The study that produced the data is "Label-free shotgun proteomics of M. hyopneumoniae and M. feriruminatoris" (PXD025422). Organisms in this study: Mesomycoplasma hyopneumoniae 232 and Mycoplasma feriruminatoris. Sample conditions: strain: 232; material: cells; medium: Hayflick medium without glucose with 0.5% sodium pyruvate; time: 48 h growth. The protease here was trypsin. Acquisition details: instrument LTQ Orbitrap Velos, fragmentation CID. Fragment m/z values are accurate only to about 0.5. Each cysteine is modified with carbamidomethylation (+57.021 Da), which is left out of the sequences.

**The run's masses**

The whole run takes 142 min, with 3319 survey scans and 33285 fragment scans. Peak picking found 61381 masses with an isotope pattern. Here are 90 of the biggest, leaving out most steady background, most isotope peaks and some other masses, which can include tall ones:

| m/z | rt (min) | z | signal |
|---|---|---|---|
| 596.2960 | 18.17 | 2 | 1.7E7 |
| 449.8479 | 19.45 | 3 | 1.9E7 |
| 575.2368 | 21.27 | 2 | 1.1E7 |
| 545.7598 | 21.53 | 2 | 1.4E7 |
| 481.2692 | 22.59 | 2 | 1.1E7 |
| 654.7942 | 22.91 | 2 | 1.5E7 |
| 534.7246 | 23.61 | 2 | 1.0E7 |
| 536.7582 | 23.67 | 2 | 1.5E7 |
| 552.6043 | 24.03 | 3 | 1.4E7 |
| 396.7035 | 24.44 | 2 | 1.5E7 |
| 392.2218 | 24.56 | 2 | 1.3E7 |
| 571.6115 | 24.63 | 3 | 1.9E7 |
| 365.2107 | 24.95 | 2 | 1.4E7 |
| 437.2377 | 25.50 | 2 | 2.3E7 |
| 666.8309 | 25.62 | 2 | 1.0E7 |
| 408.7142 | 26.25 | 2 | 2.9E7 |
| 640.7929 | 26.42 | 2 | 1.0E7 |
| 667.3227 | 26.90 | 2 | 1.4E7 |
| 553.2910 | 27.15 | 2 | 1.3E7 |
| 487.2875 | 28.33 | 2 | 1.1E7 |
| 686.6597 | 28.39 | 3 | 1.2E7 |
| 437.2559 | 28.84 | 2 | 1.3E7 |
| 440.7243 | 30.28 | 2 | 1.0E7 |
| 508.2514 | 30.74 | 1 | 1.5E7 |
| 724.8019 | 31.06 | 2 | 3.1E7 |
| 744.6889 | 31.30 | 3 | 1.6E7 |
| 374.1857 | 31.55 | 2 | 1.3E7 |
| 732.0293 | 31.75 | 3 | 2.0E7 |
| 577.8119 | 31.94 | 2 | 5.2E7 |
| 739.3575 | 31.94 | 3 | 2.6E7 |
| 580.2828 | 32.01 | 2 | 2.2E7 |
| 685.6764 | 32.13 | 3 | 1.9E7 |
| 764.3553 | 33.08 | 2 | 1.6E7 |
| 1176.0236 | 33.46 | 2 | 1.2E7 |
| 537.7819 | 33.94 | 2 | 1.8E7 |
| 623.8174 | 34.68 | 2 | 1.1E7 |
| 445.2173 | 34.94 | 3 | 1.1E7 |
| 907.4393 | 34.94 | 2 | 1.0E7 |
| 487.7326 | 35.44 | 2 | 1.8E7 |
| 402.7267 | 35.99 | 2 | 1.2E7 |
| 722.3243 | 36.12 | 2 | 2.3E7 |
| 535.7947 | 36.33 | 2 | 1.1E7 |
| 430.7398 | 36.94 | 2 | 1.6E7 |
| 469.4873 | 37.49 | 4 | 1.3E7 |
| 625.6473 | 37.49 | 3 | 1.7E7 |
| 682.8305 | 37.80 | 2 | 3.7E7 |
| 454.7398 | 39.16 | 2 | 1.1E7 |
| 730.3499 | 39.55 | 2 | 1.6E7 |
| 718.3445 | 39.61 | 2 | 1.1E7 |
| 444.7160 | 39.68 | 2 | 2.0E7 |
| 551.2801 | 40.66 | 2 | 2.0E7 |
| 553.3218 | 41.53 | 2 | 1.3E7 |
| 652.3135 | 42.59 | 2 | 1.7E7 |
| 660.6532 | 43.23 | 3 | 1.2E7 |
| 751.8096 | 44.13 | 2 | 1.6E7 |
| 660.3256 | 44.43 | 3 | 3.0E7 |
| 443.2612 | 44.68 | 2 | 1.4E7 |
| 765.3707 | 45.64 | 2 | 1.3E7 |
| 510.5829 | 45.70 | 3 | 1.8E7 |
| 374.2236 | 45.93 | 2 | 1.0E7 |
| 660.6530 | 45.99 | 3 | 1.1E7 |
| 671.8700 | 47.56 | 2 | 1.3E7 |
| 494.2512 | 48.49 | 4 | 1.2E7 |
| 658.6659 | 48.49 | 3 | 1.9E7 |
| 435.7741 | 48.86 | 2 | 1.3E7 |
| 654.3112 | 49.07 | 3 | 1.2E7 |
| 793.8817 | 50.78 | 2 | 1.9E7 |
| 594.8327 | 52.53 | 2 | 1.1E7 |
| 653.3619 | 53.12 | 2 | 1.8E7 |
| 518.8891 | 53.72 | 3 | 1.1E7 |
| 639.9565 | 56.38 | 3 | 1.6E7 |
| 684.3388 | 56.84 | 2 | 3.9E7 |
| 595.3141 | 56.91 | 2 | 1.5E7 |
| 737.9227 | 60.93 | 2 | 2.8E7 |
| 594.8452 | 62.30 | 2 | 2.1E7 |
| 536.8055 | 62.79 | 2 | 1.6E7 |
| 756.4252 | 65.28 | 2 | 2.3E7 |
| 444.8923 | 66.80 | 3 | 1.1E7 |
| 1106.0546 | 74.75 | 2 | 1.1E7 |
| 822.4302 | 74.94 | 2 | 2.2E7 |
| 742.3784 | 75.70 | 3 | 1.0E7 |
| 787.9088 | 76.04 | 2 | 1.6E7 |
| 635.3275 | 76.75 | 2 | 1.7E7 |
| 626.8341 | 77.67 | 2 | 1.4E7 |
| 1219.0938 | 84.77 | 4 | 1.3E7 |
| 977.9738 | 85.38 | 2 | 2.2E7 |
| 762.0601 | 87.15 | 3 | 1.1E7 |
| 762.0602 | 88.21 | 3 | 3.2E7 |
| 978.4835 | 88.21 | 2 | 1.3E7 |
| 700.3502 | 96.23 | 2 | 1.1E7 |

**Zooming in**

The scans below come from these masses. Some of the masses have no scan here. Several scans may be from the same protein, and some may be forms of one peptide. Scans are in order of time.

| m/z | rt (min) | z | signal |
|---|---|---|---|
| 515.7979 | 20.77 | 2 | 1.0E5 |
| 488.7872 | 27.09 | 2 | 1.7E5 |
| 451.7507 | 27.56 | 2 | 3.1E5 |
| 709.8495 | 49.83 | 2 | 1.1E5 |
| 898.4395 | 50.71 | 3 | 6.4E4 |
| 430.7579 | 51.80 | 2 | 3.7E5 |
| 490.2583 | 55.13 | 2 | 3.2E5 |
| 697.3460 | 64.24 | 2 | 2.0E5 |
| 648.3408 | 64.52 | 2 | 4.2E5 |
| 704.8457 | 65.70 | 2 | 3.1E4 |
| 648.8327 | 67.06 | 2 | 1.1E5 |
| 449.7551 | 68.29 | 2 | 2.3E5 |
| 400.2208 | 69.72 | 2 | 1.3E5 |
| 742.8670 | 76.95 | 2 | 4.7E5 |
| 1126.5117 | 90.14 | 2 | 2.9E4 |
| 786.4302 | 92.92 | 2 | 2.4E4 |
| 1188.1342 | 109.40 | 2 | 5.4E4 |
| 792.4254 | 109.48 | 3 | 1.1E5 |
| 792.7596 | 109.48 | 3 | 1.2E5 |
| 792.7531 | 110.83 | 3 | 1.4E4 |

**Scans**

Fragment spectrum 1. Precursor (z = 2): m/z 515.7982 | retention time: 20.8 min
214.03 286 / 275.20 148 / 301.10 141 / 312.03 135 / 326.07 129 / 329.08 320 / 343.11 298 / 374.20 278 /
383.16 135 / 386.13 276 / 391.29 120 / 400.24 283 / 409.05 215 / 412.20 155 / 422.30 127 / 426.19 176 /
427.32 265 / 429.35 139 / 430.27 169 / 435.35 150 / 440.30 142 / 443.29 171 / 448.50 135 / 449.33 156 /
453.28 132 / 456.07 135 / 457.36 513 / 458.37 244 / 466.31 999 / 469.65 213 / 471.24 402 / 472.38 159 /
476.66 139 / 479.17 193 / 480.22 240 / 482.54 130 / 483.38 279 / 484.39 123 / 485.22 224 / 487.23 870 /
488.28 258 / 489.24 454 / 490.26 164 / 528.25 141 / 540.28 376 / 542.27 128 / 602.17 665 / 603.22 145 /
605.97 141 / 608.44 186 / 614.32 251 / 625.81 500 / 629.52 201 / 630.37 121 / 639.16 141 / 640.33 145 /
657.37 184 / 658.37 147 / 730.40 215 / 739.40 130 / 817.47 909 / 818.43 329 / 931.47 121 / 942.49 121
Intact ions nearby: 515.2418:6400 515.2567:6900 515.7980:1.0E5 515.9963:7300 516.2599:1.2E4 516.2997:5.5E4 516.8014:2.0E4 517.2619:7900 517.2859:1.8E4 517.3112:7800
Fragment assignments: y2 275.20, y3 374.20, y4 489.24, y5 602.17, y6 730.40, y7 817.47, y8 931.47, y8^2+ 466.31, b2 214.03, b3 301.10, b5 542.27, y4 13C 490.26, y5 13C 603.22, y7 13C 818.43
Peptide: VNSQIDVKK (confidence 0.99)
Protein: Leucine-rich repeat domain-containing protein (mhp555, Q600A1, Mesomycoplasma hyopneumoniae)

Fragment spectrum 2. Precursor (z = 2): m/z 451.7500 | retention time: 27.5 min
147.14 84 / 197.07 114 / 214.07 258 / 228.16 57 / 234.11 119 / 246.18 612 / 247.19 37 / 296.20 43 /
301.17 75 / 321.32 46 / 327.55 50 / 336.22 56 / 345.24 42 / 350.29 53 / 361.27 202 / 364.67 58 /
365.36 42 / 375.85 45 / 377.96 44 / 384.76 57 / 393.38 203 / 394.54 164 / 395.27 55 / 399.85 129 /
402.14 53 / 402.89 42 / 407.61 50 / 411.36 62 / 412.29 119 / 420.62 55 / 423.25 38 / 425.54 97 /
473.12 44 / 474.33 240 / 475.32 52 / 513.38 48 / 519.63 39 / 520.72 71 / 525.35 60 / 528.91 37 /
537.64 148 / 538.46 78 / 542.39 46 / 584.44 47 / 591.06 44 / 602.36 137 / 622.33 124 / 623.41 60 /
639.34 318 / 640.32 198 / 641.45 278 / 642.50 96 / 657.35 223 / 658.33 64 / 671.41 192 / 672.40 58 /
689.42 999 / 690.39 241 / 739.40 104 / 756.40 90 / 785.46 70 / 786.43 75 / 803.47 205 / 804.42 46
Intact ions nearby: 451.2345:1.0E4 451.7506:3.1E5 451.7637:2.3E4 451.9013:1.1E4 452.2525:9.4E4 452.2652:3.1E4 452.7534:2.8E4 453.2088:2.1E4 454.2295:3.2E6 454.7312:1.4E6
Relative to scan 1, the neutral mass is about 128.10 Da lighter. Shared peaks include scan 1's b2, b3 and b5. Shifted by that mass: scan 1's y2 to 147.14 (y1 here), y3 to 246.18 (y2 here), y4 to 361.27 (y3 here), y5 to 474.33 (y4 here), y6 to 602.36 (y5 here).
Fragment assignments: y1 147.14, y2 246.18, y3 361.27, y4 474.33, y5 602.36, y6 689.42, y6^2+ 345.24, y7 803.47, b2 214.07, b3 301.17, b5 542.39, b6 657.35, b7 756.40, y2-H2O 228.16, y5-H2O 584.44, y6-H2O 671.41, y7-H2O 785.46, y7-NH3 786.43, y7-H2O^2+ 393.38, b2-NH3 197.07, b4-NH3 412.29, b5-NH3 525.35, b6-H2O 639.34, b7-NH3 739.40, y4 13C 475.32, b6 13C 658.33, y6 13C 690.39, y7 13C 804.42
Peptide: VNSQIDVK (confidence 0.99)
Protein: Leucine-rich repeat domain-containing protein (mhp555, Q600A1, Mesomycoplasma hyopneumoniae)

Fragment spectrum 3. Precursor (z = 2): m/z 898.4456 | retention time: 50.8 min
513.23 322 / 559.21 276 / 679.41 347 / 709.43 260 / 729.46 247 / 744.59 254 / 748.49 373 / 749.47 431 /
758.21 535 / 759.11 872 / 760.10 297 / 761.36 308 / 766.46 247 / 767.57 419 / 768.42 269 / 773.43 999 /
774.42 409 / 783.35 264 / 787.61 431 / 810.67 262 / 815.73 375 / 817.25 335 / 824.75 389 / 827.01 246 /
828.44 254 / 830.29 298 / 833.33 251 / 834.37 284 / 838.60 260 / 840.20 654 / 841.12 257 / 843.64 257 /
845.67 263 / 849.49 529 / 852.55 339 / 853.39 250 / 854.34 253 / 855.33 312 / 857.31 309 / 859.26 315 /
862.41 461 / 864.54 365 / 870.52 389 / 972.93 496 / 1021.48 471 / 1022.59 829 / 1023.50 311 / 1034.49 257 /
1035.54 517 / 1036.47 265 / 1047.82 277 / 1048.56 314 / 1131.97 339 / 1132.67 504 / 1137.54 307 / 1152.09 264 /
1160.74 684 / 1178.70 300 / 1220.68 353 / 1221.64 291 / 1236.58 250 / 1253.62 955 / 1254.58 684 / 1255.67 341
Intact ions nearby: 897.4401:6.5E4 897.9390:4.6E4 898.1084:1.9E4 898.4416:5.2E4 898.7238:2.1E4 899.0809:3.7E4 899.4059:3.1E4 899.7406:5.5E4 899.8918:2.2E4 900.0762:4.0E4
Fragment assignments: y7 761.36, y9 1022.59, y10 1137.54, y11 1236.58, b5 559.21, b7 773.43, b9 1034.49, b7 13C 774.42, y9 13C 1023.50
Peptide: KIDSDVDNFSTGQIQK picked at isotope +1 (confidence 0.70)
Protein: ABC transporter ATP-binding protein (mhp649, Q5ZZQ8, Mesomycoplasma hyopneumoniae), if the peptide is right

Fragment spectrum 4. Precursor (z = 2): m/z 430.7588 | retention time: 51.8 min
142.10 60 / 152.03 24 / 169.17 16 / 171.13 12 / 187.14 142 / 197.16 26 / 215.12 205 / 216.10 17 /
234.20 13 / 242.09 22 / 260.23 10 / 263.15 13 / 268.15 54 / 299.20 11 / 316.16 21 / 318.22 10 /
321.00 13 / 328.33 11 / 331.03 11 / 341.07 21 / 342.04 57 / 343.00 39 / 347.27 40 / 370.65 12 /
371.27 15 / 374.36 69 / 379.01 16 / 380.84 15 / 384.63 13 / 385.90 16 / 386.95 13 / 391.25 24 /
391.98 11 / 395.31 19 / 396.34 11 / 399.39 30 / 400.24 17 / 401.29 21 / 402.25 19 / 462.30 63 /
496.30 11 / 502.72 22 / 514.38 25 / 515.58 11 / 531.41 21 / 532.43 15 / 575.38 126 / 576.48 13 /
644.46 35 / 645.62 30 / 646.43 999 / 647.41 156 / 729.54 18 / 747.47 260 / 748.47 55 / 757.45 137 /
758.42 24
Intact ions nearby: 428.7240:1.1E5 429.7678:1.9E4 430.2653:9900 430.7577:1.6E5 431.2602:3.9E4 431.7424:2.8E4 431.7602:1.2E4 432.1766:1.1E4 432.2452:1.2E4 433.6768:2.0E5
Fragment assignments: y3 347.27, y4 462.30, y5 575.38, y6 646.43, y7 747.47, y7^2+ 374.36, b2 215.12, b4 399.39, b5 514.38, b2-H2O 197.16, b3-H2O 268.15, a2 187.14, y5 13C 576.48, y6 13C 647.41, y7 13C 748.47
Peptide: ITALDLSK (confidence 0.99)
Protein: Leucine-rich repeat domain-containing protein (mhp555, Q600A1, Mesomycoplasma hyopneumoniae)

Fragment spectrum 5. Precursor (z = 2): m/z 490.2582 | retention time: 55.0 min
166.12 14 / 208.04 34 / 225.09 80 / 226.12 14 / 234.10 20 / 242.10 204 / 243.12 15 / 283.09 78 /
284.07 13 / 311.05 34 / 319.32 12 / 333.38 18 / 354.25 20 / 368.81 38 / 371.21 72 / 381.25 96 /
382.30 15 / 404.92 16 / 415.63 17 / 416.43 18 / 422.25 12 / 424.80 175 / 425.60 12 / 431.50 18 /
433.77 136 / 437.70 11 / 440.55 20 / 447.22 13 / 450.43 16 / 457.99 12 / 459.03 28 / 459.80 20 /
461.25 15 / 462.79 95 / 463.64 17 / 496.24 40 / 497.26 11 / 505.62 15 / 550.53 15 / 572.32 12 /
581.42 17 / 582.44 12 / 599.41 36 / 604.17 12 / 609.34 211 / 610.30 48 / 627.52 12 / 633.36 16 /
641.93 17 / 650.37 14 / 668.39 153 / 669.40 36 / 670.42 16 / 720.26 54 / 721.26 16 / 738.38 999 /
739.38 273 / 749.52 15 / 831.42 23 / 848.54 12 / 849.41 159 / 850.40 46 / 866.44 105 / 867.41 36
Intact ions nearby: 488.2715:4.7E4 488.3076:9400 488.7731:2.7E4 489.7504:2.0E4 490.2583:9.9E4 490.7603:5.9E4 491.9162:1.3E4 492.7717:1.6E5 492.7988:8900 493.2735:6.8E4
Fragment assignments: y3 381.25, y4 496.24, y5 609.34, y6 738.38, y7 866.44, y7^2+ 433.77, b2 242.10, b3 371.21, b5 599.41, y7-NH3 849.41, y7-H2O^2+ 424.80, b2-NH3 225.09, b3-NH3 354.25, y3 13C 382.30, y4 13C 497.26, y5 13C 610.30, y6 13C 739.38, y7-NH3 13C 850.40, y7 13C 867.41
Peptide: IQELDFSK (confidence 0.99)
Protein: Leucine-rich repeat domain-containing protein (mhp555, Q600A1, Mesomycoplasma hyopneumoniae)

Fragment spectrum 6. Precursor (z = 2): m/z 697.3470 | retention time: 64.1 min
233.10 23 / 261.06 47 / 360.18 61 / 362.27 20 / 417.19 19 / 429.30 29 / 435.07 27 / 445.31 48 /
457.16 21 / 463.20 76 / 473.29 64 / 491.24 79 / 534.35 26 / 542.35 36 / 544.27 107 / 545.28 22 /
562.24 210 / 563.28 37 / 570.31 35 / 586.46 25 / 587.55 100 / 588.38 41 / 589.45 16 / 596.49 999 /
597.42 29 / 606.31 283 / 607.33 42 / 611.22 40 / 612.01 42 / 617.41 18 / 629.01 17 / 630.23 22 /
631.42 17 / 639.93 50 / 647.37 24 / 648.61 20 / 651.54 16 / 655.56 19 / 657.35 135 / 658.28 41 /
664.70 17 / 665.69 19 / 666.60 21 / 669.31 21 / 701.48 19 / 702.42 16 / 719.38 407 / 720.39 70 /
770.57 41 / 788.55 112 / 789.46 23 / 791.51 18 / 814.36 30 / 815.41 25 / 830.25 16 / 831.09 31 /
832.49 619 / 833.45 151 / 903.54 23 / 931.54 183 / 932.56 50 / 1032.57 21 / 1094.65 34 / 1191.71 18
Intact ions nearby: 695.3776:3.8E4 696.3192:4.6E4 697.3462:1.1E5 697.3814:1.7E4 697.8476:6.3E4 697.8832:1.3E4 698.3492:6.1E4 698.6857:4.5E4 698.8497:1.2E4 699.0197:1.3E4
Fragment assignments: y3 362.27, y4 491.24, y5 606.31, y6 719.38, y6^2+ 360.18, y7 832.49, y8 931.54, y9 1094.65, y10^2+ 596.49, y11^2+ 639.93, b4 463.20, b5 562.24, b7 788.55, b8 903.54, b9 1032.57, y4-H2O 473.29, y10-H2O^2+ 587.55, b4-H2O 445.31, b5-H2O 544.27, b6-H2O 657.35, b7-H2O 770.57, a5 534.35, a6 647.37, b5 13C 563.28, y5 13C 607.33, b6-H2O 13C 658.28, y6 13C 720.39, b7 13C 789.46, y7 13C 833.45, y8 13C 932.56
Peptide: DSPYVIIDENTK (confidence 0.99)
Protein: Leucine-rich repeat domain-containing protein (mhp555, Q600A1, Mesomycoplasma hyopneumoniae)

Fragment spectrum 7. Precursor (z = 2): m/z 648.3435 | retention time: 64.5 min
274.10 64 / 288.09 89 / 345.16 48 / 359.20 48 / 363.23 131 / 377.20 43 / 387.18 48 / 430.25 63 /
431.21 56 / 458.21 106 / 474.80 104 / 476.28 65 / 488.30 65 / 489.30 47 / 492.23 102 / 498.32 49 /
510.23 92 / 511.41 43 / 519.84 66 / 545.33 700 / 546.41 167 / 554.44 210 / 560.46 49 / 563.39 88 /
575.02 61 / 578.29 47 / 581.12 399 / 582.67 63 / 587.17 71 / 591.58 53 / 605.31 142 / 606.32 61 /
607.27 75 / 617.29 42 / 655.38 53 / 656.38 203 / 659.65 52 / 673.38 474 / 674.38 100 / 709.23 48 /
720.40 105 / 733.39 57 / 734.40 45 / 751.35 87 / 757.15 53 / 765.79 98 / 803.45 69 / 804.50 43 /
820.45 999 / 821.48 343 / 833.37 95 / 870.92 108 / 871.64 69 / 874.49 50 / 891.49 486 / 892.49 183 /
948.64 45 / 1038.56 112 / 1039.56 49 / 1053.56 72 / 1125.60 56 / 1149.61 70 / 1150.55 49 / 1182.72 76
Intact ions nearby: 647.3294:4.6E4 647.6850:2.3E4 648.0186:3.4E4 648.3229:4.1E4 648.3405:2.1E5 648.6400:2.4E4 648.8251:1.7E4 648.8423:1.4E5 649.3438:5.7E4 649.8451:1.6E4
Fragment assignments: y4 488.30, y5 545.33, y6 673.38, y7 820.45, y8 891.49, y9 1038.56, y9^2+ 519.84, y10 1125.60, y10^2+ 563.39, y11 1182.72, b5 476.28, b7 751.35, b11 1149.61, y6-H2O 655.38, y6-NH3 656.38, y7-NH3 803.45, y8-NH3 874.49, y10-H2O^2+ 554.44, b4-H2O 387.18, b5-H2O 458.21, b6-H2O 605.31, b7-H2O 733.39, a4 377.20, y5 13C 546.41, b6-H2O 13C 606.32, y6 13C 674.38, y7-NH3 13C 804.50, y7 13C 821.48, y8 13C 892.49, y9 13C 1039.56, b11 13C 1150.55
Peptide: IGSFAFQGNNIK (confidence 0.99)
Protein: Leucine-rich repeat domain-containing protein (mhp555, Q600A1, Mesomycoplasma hyopneumoniae)

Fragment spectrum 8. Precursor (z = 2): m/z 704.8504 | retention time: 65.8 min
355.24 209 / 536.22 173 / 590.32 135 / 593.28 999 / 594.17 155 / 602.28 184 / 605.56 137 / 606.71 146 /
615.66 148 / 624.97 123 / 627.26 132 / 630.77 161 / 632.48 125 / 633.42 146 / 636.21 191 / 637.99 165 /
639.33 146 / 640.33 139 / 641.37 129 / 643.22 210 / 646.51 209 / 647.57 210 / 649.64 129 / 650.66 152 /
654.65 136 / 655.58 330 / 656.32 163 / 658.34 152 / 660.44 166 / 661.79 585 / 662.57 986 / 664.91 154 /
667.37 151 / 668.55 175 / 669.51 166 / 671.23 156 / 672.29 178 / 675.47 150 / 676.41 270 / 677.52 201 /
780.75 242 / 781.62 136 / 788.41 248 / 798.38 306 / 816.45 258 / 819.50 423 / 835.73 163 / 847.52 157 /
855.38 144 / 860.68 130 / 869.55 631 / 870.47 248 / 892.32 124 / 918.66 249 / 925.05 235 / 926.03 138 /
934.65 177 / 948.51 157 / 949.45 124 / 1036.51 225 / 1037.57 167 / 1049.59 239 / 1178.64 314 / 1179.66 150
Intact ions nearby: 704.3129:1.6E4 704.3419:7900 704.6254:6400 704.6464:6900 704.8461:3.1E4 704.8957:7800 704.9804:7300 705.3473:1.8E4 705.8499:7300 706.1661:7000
Fragment assignments: y4 536.22, y5 593.28, y7 819.50, y8 948.51, y9 1049.59, y10 1178.64, b5 590.32, b7 816.45, b9 1036.51, y3-H2O 355.24, b7-H2O 798.38, b8-H2O 855.38, y5 13C 594.17, b9 13C 1037.57, y10 13C 1179.66
Peptide: TEETELLGYEPK (confidence 0.85)
Protein: Uncharacterized protein (mhp523, Q600D2, Mesomycoplasma hyopneumoniae)

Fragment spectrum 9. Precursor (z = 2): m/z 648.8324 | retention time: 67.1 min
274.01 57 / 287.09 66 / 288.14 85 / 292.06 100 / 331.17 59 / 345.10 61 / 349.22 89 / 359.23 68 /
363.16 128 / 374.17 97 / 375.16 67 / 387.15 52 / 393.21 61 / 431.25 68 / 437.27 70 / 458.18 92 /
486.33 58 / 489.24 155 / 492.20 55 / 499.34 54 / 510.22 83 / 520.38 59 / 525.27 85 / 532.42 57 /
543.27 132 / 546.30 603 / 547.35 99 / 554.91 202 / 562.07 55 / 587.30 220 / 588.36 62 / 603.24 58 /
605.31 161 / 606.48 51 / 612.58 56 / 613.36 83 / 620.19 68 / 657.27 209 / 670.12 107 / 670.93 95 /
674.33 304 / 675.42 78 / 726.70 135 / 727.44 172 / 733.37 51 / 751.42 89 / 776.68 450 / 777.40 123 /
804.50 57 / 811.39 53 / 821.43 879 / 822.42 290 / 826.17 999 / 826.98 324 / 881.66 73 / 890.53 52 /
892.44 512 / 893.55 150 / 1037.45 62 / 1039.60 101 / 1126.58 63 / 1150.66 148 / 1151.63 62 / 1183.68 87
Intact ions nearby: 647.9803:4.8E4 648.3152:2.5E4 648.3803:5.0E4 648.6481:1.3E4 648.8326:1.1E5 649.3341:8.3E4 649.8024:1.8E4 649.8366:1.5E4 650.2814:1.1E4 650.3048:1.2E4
Fragment assignments: y4 489.24, y5 546.30, y6 674.33, y7 821.43, y8 892.44, y9 1039.60, y9^2+ 520.38, y10 1126.58, y11 1183.68, b7 751.42, b10 1037.45, b11 1150.66, y6-NH3 657.27, y10-H2O^2+ 554.91, b4-H2O 387.15, b5-H2O 458.18, b6-H2O 605.31, b7-H2O 733.37, y5 13C 547.35, b6-H2O 13C 606.48, y6 13C 675.42, y7 13C 822.42, y8 13C 893.55, b11 13C 1151.63
Peptide: IGSFAFQGNN[Deamidated]IK (confidence 0.50); alternatively IGSFAFQGN[Deamidated]NIK (confidence 0.45)
Protein: Leucine-rich repeat domain-containing protein (mhp555, Q600A1, Mesomycoplasma hyopneumoniae)

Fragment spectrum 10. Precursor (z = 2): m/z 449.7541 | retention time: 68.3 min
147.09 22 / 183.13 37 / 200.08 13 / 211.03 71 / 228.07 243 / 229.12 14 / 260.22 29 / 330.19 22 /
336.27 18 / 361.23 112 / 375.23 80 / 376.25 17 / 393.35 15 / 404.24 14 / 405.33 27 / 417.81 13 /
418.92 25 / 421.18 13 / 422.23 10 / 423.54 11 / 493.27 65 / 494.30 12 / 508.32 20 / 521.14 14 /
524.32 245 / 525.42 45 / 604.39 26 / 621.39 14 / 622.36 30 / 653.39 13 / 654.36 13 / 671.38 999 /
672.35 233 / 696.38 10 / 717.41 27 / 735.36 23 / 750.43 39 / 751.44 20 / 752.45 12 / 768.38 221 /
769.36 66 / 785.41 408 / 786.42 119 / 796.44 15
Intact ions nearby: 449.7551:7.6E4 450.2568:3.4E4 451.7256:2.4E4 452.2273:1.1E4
Fragment assignments: y1 147.09, y2 260.22, y3 361.23, y4 524.32, y5 671.38, y6 785.41, b2 228.07, b3 375.23, y6-NH3 768.38, b2-NH3 211.03, b5-NH3 622.36, b6-NH3 735.36, b3 13C 376.25, y4 13C 525.42, y5 13C 672.35, y6-NH3 13C 769.36, y6 13C 786.42
Peptide: INFYTLK (confidence 0.99)
Protein: Leucine-rich repeat domain-containing protein (mhp555, Q600A1, Mesomycoplasma hyopneumoniae)

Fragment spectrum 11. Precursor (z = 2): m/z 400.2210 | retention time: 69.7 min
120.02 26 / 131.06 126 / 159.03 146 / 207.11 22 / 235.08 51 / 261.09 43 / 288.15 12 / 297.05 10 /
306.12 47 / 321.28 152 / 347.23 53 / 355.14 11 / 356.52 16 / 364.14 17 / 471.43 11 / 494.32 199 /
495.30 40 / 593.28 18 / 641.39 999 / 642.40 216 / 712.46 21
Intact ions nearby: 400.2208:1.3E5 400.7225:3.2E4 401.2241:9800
Fragment assignments: y3 347.23, y4 494.32, y5 641.39, y5^2+ 321.28, y6 712.46, b2 159.03, b3 306.12, b3-H2O 288.15, a2 131.06, imm F 120.02, y4 13C 495.30, y5 13C 642.40
Peptide: SAFFSLK (confidence 0.99)
Protein: Leucine-rich repeat domain-containing protein (mhp555, Q600A1, Mesomycoplasma hyopneumoniae)

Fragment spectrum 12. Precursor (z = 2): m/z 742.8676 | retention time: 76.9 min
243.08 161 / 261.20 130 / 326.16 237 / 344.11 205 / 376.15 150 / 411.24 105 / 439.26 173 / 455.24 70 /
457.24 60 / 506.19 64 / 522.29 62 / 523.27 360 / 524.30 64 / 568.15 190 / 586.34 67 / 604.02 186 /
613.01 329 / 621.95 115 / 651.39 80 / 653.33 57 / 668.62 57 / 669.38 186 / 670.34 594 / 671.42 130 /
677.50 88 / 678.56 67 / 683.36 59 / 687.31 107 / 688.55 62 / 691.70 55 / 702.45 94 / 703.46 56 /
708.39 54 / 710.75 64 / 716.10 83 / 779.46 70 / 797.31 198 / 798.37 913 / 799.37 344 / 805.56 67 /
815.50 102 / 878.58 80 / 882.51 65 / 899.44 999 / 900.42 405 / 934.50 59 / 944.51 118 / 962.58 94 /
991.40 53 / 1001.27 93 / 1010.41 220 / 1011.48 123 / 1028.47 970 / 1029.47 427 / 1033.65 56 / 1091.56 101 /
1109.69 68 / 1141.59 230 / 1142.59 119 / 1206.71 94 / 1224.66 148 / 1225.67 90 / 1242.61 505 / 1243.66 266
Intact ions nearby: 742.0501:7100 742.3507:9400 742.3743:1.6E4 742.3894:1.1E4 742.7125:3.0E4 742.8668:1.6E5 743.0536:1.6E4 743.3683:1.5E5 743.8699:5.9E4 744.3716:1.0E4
Fragment assignments: y2 261.20, y3 376.15, y4 523.27, y5 670.34, y7 798.37, y8 899.44, y9 1028.47, y10 1141.59, y11 1242.61, y11^2+ 621.95, b2 243.08, b3 344.11, b4 457.24, b5 586.34, b6 687.31, b8 815.50, b9 962.58, b10 1109.69, b11 1224.66, y5-NH3 653.33, y8-NH3 882.51, y9-H2O 1010.41, y12-H2O^2+ 677.50, b3-H2O 326.16, b4-H2O 439.26, b6-H2O 669.38, b9-H2O 944.51, b10-H2O 1091.56, a9 934.50, y4 13C 524.30, y5 13C 671.42, y7 13C 799.37, y8 13C 900.42, y9 13C 1029.47, y10 13C 1142.59, b11 13C 1225.67, y11 13C 1243.66
Peptide: LETIETGAFFDNK (confidence 0.99)
Protein: Leucine-rich repeat domain-containing protein (mhp555, Q600A1, Mesomycoplasma hyopneumoniae)

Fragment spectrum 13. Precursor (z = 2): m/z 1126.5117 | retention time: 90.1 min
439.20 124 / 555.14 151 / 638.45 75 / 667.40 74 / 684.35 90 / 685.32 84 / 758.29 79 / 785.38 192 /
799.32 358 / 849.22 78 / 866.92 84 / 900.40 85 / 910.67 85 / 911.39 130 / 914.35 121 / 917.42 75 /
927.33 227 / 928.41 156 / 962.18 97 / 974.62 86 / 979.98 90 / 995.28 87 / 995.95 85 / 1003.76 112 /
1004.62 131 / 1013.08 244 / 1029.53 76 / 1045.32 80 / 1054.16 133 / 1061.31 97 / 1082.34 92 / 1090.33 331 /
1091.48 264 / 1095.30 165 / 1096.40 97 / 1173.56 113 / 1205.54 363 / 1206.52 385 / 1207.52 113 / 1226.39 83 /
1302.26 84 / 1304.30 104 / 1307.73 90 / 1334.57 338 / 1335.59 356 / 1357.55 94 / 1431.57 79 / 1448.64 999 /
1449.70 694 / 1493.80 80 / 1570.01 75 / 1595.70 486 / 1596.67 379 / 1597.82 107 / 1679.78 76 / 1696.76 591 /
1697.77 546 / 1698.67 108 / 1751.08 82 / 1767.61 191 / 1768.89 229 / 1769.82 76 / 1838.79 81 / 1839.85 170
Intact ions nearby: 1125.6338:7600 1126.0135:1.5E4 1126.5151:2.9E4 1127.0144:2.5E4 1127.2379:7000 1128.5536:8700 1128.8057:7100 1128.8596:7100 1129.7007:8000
Fragment assignments: y5 684.35, y6 799.32, y7 927.33, y8 1090.33, y9 1205.54, y10 1334.57, y11 1448.64, y12 1595.70, y13^2+ 849.22, y14 1767.61, y15 1838.79, y17^2+ 1013.08, b9 917.42, y5-NH3 667.40, y11-NH3 1431.57, b7-H2O 638.45, b8-H2O 785.38, b9-NH3 900.40, b10-NH3 1029.53, y4 or b6 555.14, y13 or b15 1696.76, y7 13C 928.41, y8 13C 1091.48, y10 13C 1335.59, y11 13C 1449.70, y12 13C 1596.67
Peptide: LLGEAATFNEDYQDENFFK picked at isotope +1 (confidence 0.50); alternatively LLGEAATFNEDYQ[Deamidated]DENFFK (confidence 0.30); alternatively LLGEAATFNEDYQDEN[Deamidated]FFK (confidence 0.15)
Protein: Uncharacterized protein (mhp523, Q600D2, Mesomycoplasma hyopneumoniae)

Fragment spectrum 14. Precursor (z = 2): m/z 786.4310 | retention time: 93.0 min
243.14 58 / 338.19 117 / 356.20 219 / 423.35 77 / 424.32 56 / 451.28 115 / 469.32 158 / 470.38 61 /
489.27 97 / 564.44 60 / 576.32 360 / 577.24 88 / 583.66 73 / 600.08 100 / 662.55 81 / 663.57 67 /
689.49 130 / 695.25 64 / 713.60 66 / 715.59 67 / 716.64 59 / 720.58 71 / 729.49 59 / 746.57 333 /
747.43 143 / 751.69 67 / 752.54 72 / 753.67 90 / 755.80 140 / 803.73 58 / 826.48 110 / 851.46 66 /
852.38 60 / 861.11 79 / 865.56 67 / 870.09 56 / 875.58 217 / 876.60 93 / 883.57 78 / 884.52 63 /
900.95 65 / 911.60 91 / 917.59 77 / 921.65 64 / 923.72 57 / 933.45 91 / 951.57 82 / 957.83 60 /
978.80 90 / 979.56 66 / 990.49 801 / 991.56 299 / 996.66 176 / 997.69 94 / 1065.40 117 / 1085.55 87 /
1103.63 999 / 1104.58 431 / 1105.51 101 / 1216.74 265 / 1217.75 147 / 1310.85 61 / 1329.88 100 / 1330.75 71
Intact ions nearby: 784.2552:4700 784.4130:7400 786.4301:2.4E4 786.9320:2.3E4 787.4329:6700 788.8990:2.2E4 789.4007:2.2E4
Fragment assignments: y4 489.27, y5 576.32, y6 689.49, y7 746.57, y8 875.58, y9 990.49, y10 1103.63, y11 1216.74, y12 1329.88, b2 243.14, b3 356.20, b4 469.32, b7 826.48, b8 883.57, b9 996.66, b12 1310.85, y7-NH3 729.49, y10-H2O 1085.55, y11-H2O^2+ 600.08, b3-H2O 338.19, b4-H2O 451.28, b5-H2O 564.44, b8-H2O 865.56, b4 13C 470.38, y5 13C 577.24, y7 13C 747.43, y8 13C 876.60, y9 13C 991.56, b9 13C 997.69, y10 13C 1104.58, y11 13C 1217.75, y12 13C 1330.75
Peptide: EILIIDEGLSNLDK (confidence 0.99)
Protein: ABC transporter ATP-binding protein (mhp649, Q5ZZQ8, Mesomycoplasma hyopneumoniae)

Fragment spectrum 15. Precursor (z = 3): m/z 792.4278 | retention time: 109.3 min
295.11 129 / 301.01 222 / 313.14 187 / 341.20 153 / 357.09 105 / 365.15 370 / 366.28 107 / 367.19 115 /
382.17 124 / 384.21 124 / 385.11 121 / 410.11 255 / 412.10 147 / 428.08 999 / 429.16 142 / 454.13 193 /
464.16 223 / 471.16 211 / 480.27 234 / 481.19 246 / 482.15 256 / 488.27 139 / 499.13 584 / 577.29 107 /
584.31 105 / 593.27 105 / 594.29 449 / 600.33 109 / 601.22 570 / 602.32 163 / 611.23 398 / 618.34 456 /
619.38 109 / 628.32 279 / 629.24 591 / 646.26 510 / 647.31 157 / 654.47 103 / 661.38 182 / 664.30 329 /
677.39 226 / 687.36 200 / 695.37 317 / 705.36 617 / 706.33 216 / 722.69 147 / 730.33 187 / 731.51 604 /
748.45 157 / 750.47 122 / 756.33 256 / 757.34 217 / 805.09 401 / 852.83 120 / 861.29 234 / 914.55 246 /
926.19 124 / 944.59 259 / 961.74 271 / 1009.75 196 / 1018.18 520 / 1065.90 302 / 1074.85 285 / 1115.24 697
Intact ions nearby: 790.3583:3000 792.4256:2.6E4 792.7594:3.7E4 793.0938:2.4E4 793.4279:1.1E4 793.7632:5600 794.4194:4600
Fragment assignments: y4 488.27, y5 601.22, y10^2+ 611.23, y13^2+ 731.51, y14^2+ 805.09, y16^2+ 926.19, y17^2+ 961.74, y18^2+ 1018.18, y19^2+ 1074.85, b3 341.20, b4 454.13, b8 914.55, b19^2+ 1065.90, b20^2+ 1115.24, y5-NH3 584.31, b7-NH3 750.47, a3 313.14, b6 or y11^2+ 654.47, y8 or b17^2+ 944.59, y5 13C 602.32
Peptide: NLILAEIFPGSFETNQINQVK (confidence 0.99)
Protein: Leucine-rich repeat domain-containing protein (mhp555, Q600A1, Mesomycoplasma hyopneumoniae)

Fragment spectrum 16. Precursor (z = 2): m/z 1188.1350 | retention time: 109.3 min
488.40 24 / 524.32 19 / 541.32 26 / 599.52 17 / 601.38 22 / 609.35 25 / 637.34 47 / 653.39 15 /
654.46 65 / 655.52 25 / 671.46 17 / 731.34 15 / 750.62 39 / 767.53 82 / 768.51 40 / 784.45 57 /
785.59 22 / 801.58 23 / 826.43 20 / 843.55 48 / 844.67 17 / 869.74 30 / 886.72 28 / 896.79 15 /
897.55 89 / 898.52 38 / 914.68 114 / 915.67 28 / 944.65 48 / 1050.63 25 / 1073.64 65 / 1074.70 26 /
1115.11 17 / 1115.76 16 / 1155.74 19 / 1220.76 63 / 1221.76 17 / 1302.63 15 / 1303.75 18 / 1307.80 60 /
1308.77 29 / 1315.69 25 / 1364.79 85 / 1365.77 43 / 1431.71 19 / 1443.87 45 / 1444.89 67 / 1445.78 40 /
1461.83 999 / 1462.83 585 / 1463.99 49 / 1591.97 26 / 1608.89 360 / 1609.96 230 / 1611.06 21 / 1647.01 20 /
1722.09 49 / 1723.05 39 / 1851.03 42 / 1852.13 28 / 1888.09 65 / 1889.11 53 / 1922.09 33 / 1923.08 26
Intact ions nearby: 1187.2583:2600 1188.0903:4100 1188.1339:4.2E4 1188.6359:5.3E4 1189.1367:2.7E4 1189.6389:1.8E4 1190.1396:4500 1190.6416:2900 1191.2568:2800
The same neutral mass as scan 15, at another charge and at about the same time. Shared peaks include scan 15's b8, y4 and y5.
Fragment assignments: y4 488.40, y5 601.38, y7 843.55, y8 944.65, y9 1073.64, y10 1220.76, y11 1307.80, y12 1364.79, y13 1461.83, y14 1608.89, y15 1722.09, y16 1851.03, y17 1922.09, b6 654.46, b7 767.53, b8 914.68, b11 1155.74, b15 1647.01, b17 1888.09, y13-H2O 1443.87, y13-NH3 1444.89, y14-NH3 1591.97, b6-NH3 637.34, b7-NH3 750.62, b8-NH3 897.55, b10-H2O 1050.63, a8 886.72, b6 13C 655.52, b7 13C 768.51, y7 13C 844.67, b8-NH3 13C 898.52, b8 13C 915.67, y10 13C 1221.76, y11 13C 1308.77, y12 13C 1365.77, y13-NH3 13C 1445.78, y13 13C 1462.83, y14 13C 1609.96, y15 13C 1723.05, y16 13C 1852.13, b17 13C 1889.11, y17 13C 1923.08
Peptide: NLILAEIFPGSFETNQINQVK (confidence 0.99)
Protein: Leucine-rich repeat domain-containing protein (mhp555, Q600A1, Mesomycoplasma hyopneumoniae)

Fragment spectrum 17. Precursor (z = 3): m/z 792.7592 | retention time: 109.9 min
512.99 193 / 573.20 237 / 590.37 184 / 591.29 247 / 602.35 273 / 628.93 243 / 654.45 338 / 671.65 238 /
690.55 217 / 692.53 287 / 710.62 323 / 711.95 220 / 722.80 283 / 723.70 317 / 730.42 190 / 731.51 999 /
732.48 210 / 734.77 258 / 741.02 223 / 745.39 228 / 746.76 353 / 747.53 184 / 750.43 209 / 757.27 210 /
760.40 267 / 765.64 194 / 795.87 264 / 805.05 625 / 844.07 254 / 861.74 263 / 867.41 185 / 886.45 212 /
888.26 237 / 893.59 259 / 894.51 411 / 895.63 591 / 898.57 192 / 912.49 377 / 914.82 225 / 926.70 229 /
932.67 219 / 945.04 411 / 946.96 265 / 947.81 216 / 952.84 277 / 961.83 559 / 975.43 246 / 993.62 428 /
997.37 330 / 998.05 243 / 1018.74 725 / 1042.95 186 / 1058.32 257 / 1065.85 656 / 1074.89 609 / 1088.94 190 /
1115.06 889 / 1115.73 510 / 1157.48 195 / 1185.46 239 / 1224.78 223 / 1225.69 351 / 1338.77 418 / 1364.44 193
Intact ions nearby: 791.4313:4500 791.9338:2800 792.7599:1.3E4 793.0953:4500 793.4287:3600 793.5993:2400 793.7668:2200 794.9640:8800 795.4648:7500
Fragment assignments: y5 602.35, y6 730.42, y16^2+ 926.70, y17^2+ 961.83, y18^2+ 1018.74, b6 654.45, b16^2+ 888.26, b20^2+ 1115.73, b7-NH3 750.43, y19^2+ or y9 1074.89
Peptide: NLILAEIFPGSFETNQIN[Deamidated]QVK (confidence 0.60); alternatively NLILAEIFPGSFETNQINQ[Deamidated]VK (confidence 0.20)
Protein: Leucine-rich repeat domain-containing protein (mhp555, Q600A1, Mesomycoplasma hyopneumoniae), if the peptide is right

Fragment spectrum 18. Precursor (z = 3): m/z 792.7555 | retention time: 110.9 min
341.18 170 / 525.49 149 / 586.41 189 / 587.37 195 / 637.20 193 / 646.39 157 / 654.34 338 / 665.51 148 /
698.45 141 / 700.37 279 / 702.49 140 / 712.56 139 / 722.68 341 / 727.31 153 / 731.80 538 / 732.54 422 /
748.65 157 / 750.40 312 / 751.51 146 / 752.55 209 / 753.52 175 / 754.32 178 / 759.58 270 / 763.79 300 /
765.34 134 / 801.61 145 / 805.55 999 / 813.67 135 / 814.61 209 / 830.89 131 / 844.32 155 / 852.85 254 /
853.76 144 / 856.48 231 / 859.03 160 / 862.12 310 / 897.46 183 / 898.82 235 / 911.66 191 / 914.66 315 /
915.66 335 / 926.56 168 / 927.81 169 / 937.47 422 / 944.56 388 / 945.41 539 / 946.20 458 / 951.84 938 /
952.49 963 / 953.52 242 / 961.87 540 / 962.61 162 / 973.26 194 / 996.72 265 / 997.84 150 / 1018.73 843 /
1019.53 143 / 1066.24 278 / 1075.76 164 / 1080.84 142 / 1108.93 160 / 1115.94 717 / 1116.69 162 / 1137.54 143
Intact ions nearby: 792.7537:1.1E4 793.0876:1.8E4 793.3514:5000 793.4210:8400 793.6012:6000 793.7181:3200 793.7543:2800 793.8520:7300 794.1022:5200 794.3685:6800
Against scan 15, this peptide measures about 0.98 Da heavier. The peaks in common include scan 15's b3, b8, y13^2+, y14^2+, y16^2+ and y17^2+.
Fragment assignments: y7 844.32, y8 945.41, y13^2+ 731.80, y14^2+ 805.55, y15^2+ 862.12, y16^2+ 926.56, y17^2+ 961.87, y18^2+ 1018.73, b3 341.18, b6 654.34, b8 914.66, b17^2+ 944.56, b20^2+ 1115.94, b8-NH3 897.46, b19^2+ or y19-H2O^2+ 1066.24
Peptide: NLILAEIFPGSFETNQIN[Deamidated]QVK (confidence 0.60); alternatively NLILAEIFPGSFETNQINQ[Deamidated]VK (confidence 0.15); alternatively NLILAEIFPGSFETN[Deamidated]QINQVK (confidence 0.10)
Protein: Leucine-rich repeat domain-containing protein (mhp555, Q600A1, Mesomycoplasma hyopneumoniae)

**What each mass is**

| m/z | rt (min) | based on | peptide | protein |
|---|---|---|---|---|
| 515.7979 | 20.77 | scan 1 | VNSQIDVKK | mhp555 |
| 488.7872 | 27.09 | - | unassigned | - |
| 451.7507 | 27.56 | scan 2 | VNSQIDVK | mhp555 |
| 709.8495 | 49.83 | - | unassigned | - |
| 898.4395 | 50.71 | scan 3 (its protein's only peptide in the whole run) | KIDSDVDNFSTGQIQK picked at isotope +1 (uncertain) | mhp649, if the peptide is right (rests on one peptide) |
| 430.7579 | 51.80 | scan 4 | ITALDLSK | mhp555 |
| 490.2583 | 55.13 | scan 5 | IQELDFSK | mhp555 |
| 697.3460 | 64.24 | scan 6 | DSPYVIIDENTK | mhp555 |
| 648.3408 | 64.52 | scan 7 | IGSFAFQGNNIK | mhp555 |
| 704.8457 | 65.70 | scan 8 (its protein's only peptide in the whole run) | TEETELLGYEPK | mhp523 (rests on one peptide) |
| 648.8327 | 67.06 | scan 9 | IGSFAFQGNN[Deamidated]IK (site uncertain) | mhp555 |
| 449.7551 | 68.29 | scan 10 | INFYTLK | mhp555 |
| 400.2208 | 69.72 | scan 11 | SAFFSLK | mhp555 |
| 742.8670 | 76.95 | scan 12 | LETIETGAFFDNK | mhp555 |
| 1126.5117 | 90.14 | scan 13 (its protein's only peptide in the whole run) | LLGEAATFNEDYQDENFFK picked at isotope +1 (uncertain) | mhp523 (rests on one peptide) |
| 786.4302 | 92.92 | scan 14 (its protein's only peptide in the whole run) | EILIIDEGLSNLDK | mhp649 (rests on one peptide) |
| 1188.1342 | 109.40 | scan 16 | NLILAEIFPGSFETNQINQVK | mhp555 |
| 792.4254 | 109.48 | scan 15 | NLILAEIFPGSFETNQINQVK | mhp555 |
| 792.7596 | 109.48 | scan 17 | NLILAEIFPGSFETNQIN[Deamidated]QVK (uncertain) | mhp555, if the peptide is right |
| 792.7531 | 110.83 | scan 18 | NLILAEIFPGSFETNQIN[Deamidated]QVK (site uncertain) | mhp555 |

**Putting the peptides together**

- Scans 1, 2, 4, 5, 6, 7, 9, 10, 11, 12, 15, 16 and 18: 10 peptides of Leucine-rich repeat domain-containing protein (mhp555, Q600A1, Mesomycoplasma hyopneumoniae). These scans cover residues 41-52, 69-75, 82-90, 105-111, 140-147, 154-165 and 197-238 of its 278 residues. Scan 17 may belong here too.
- Scans 8 and 13: 2 peptides of Uncharacterized protein (mhp523, Q600D2, Mesomycoplasma hyopneumoniae). These scans cover residues 259-277 and 289-300 of its 344 residues.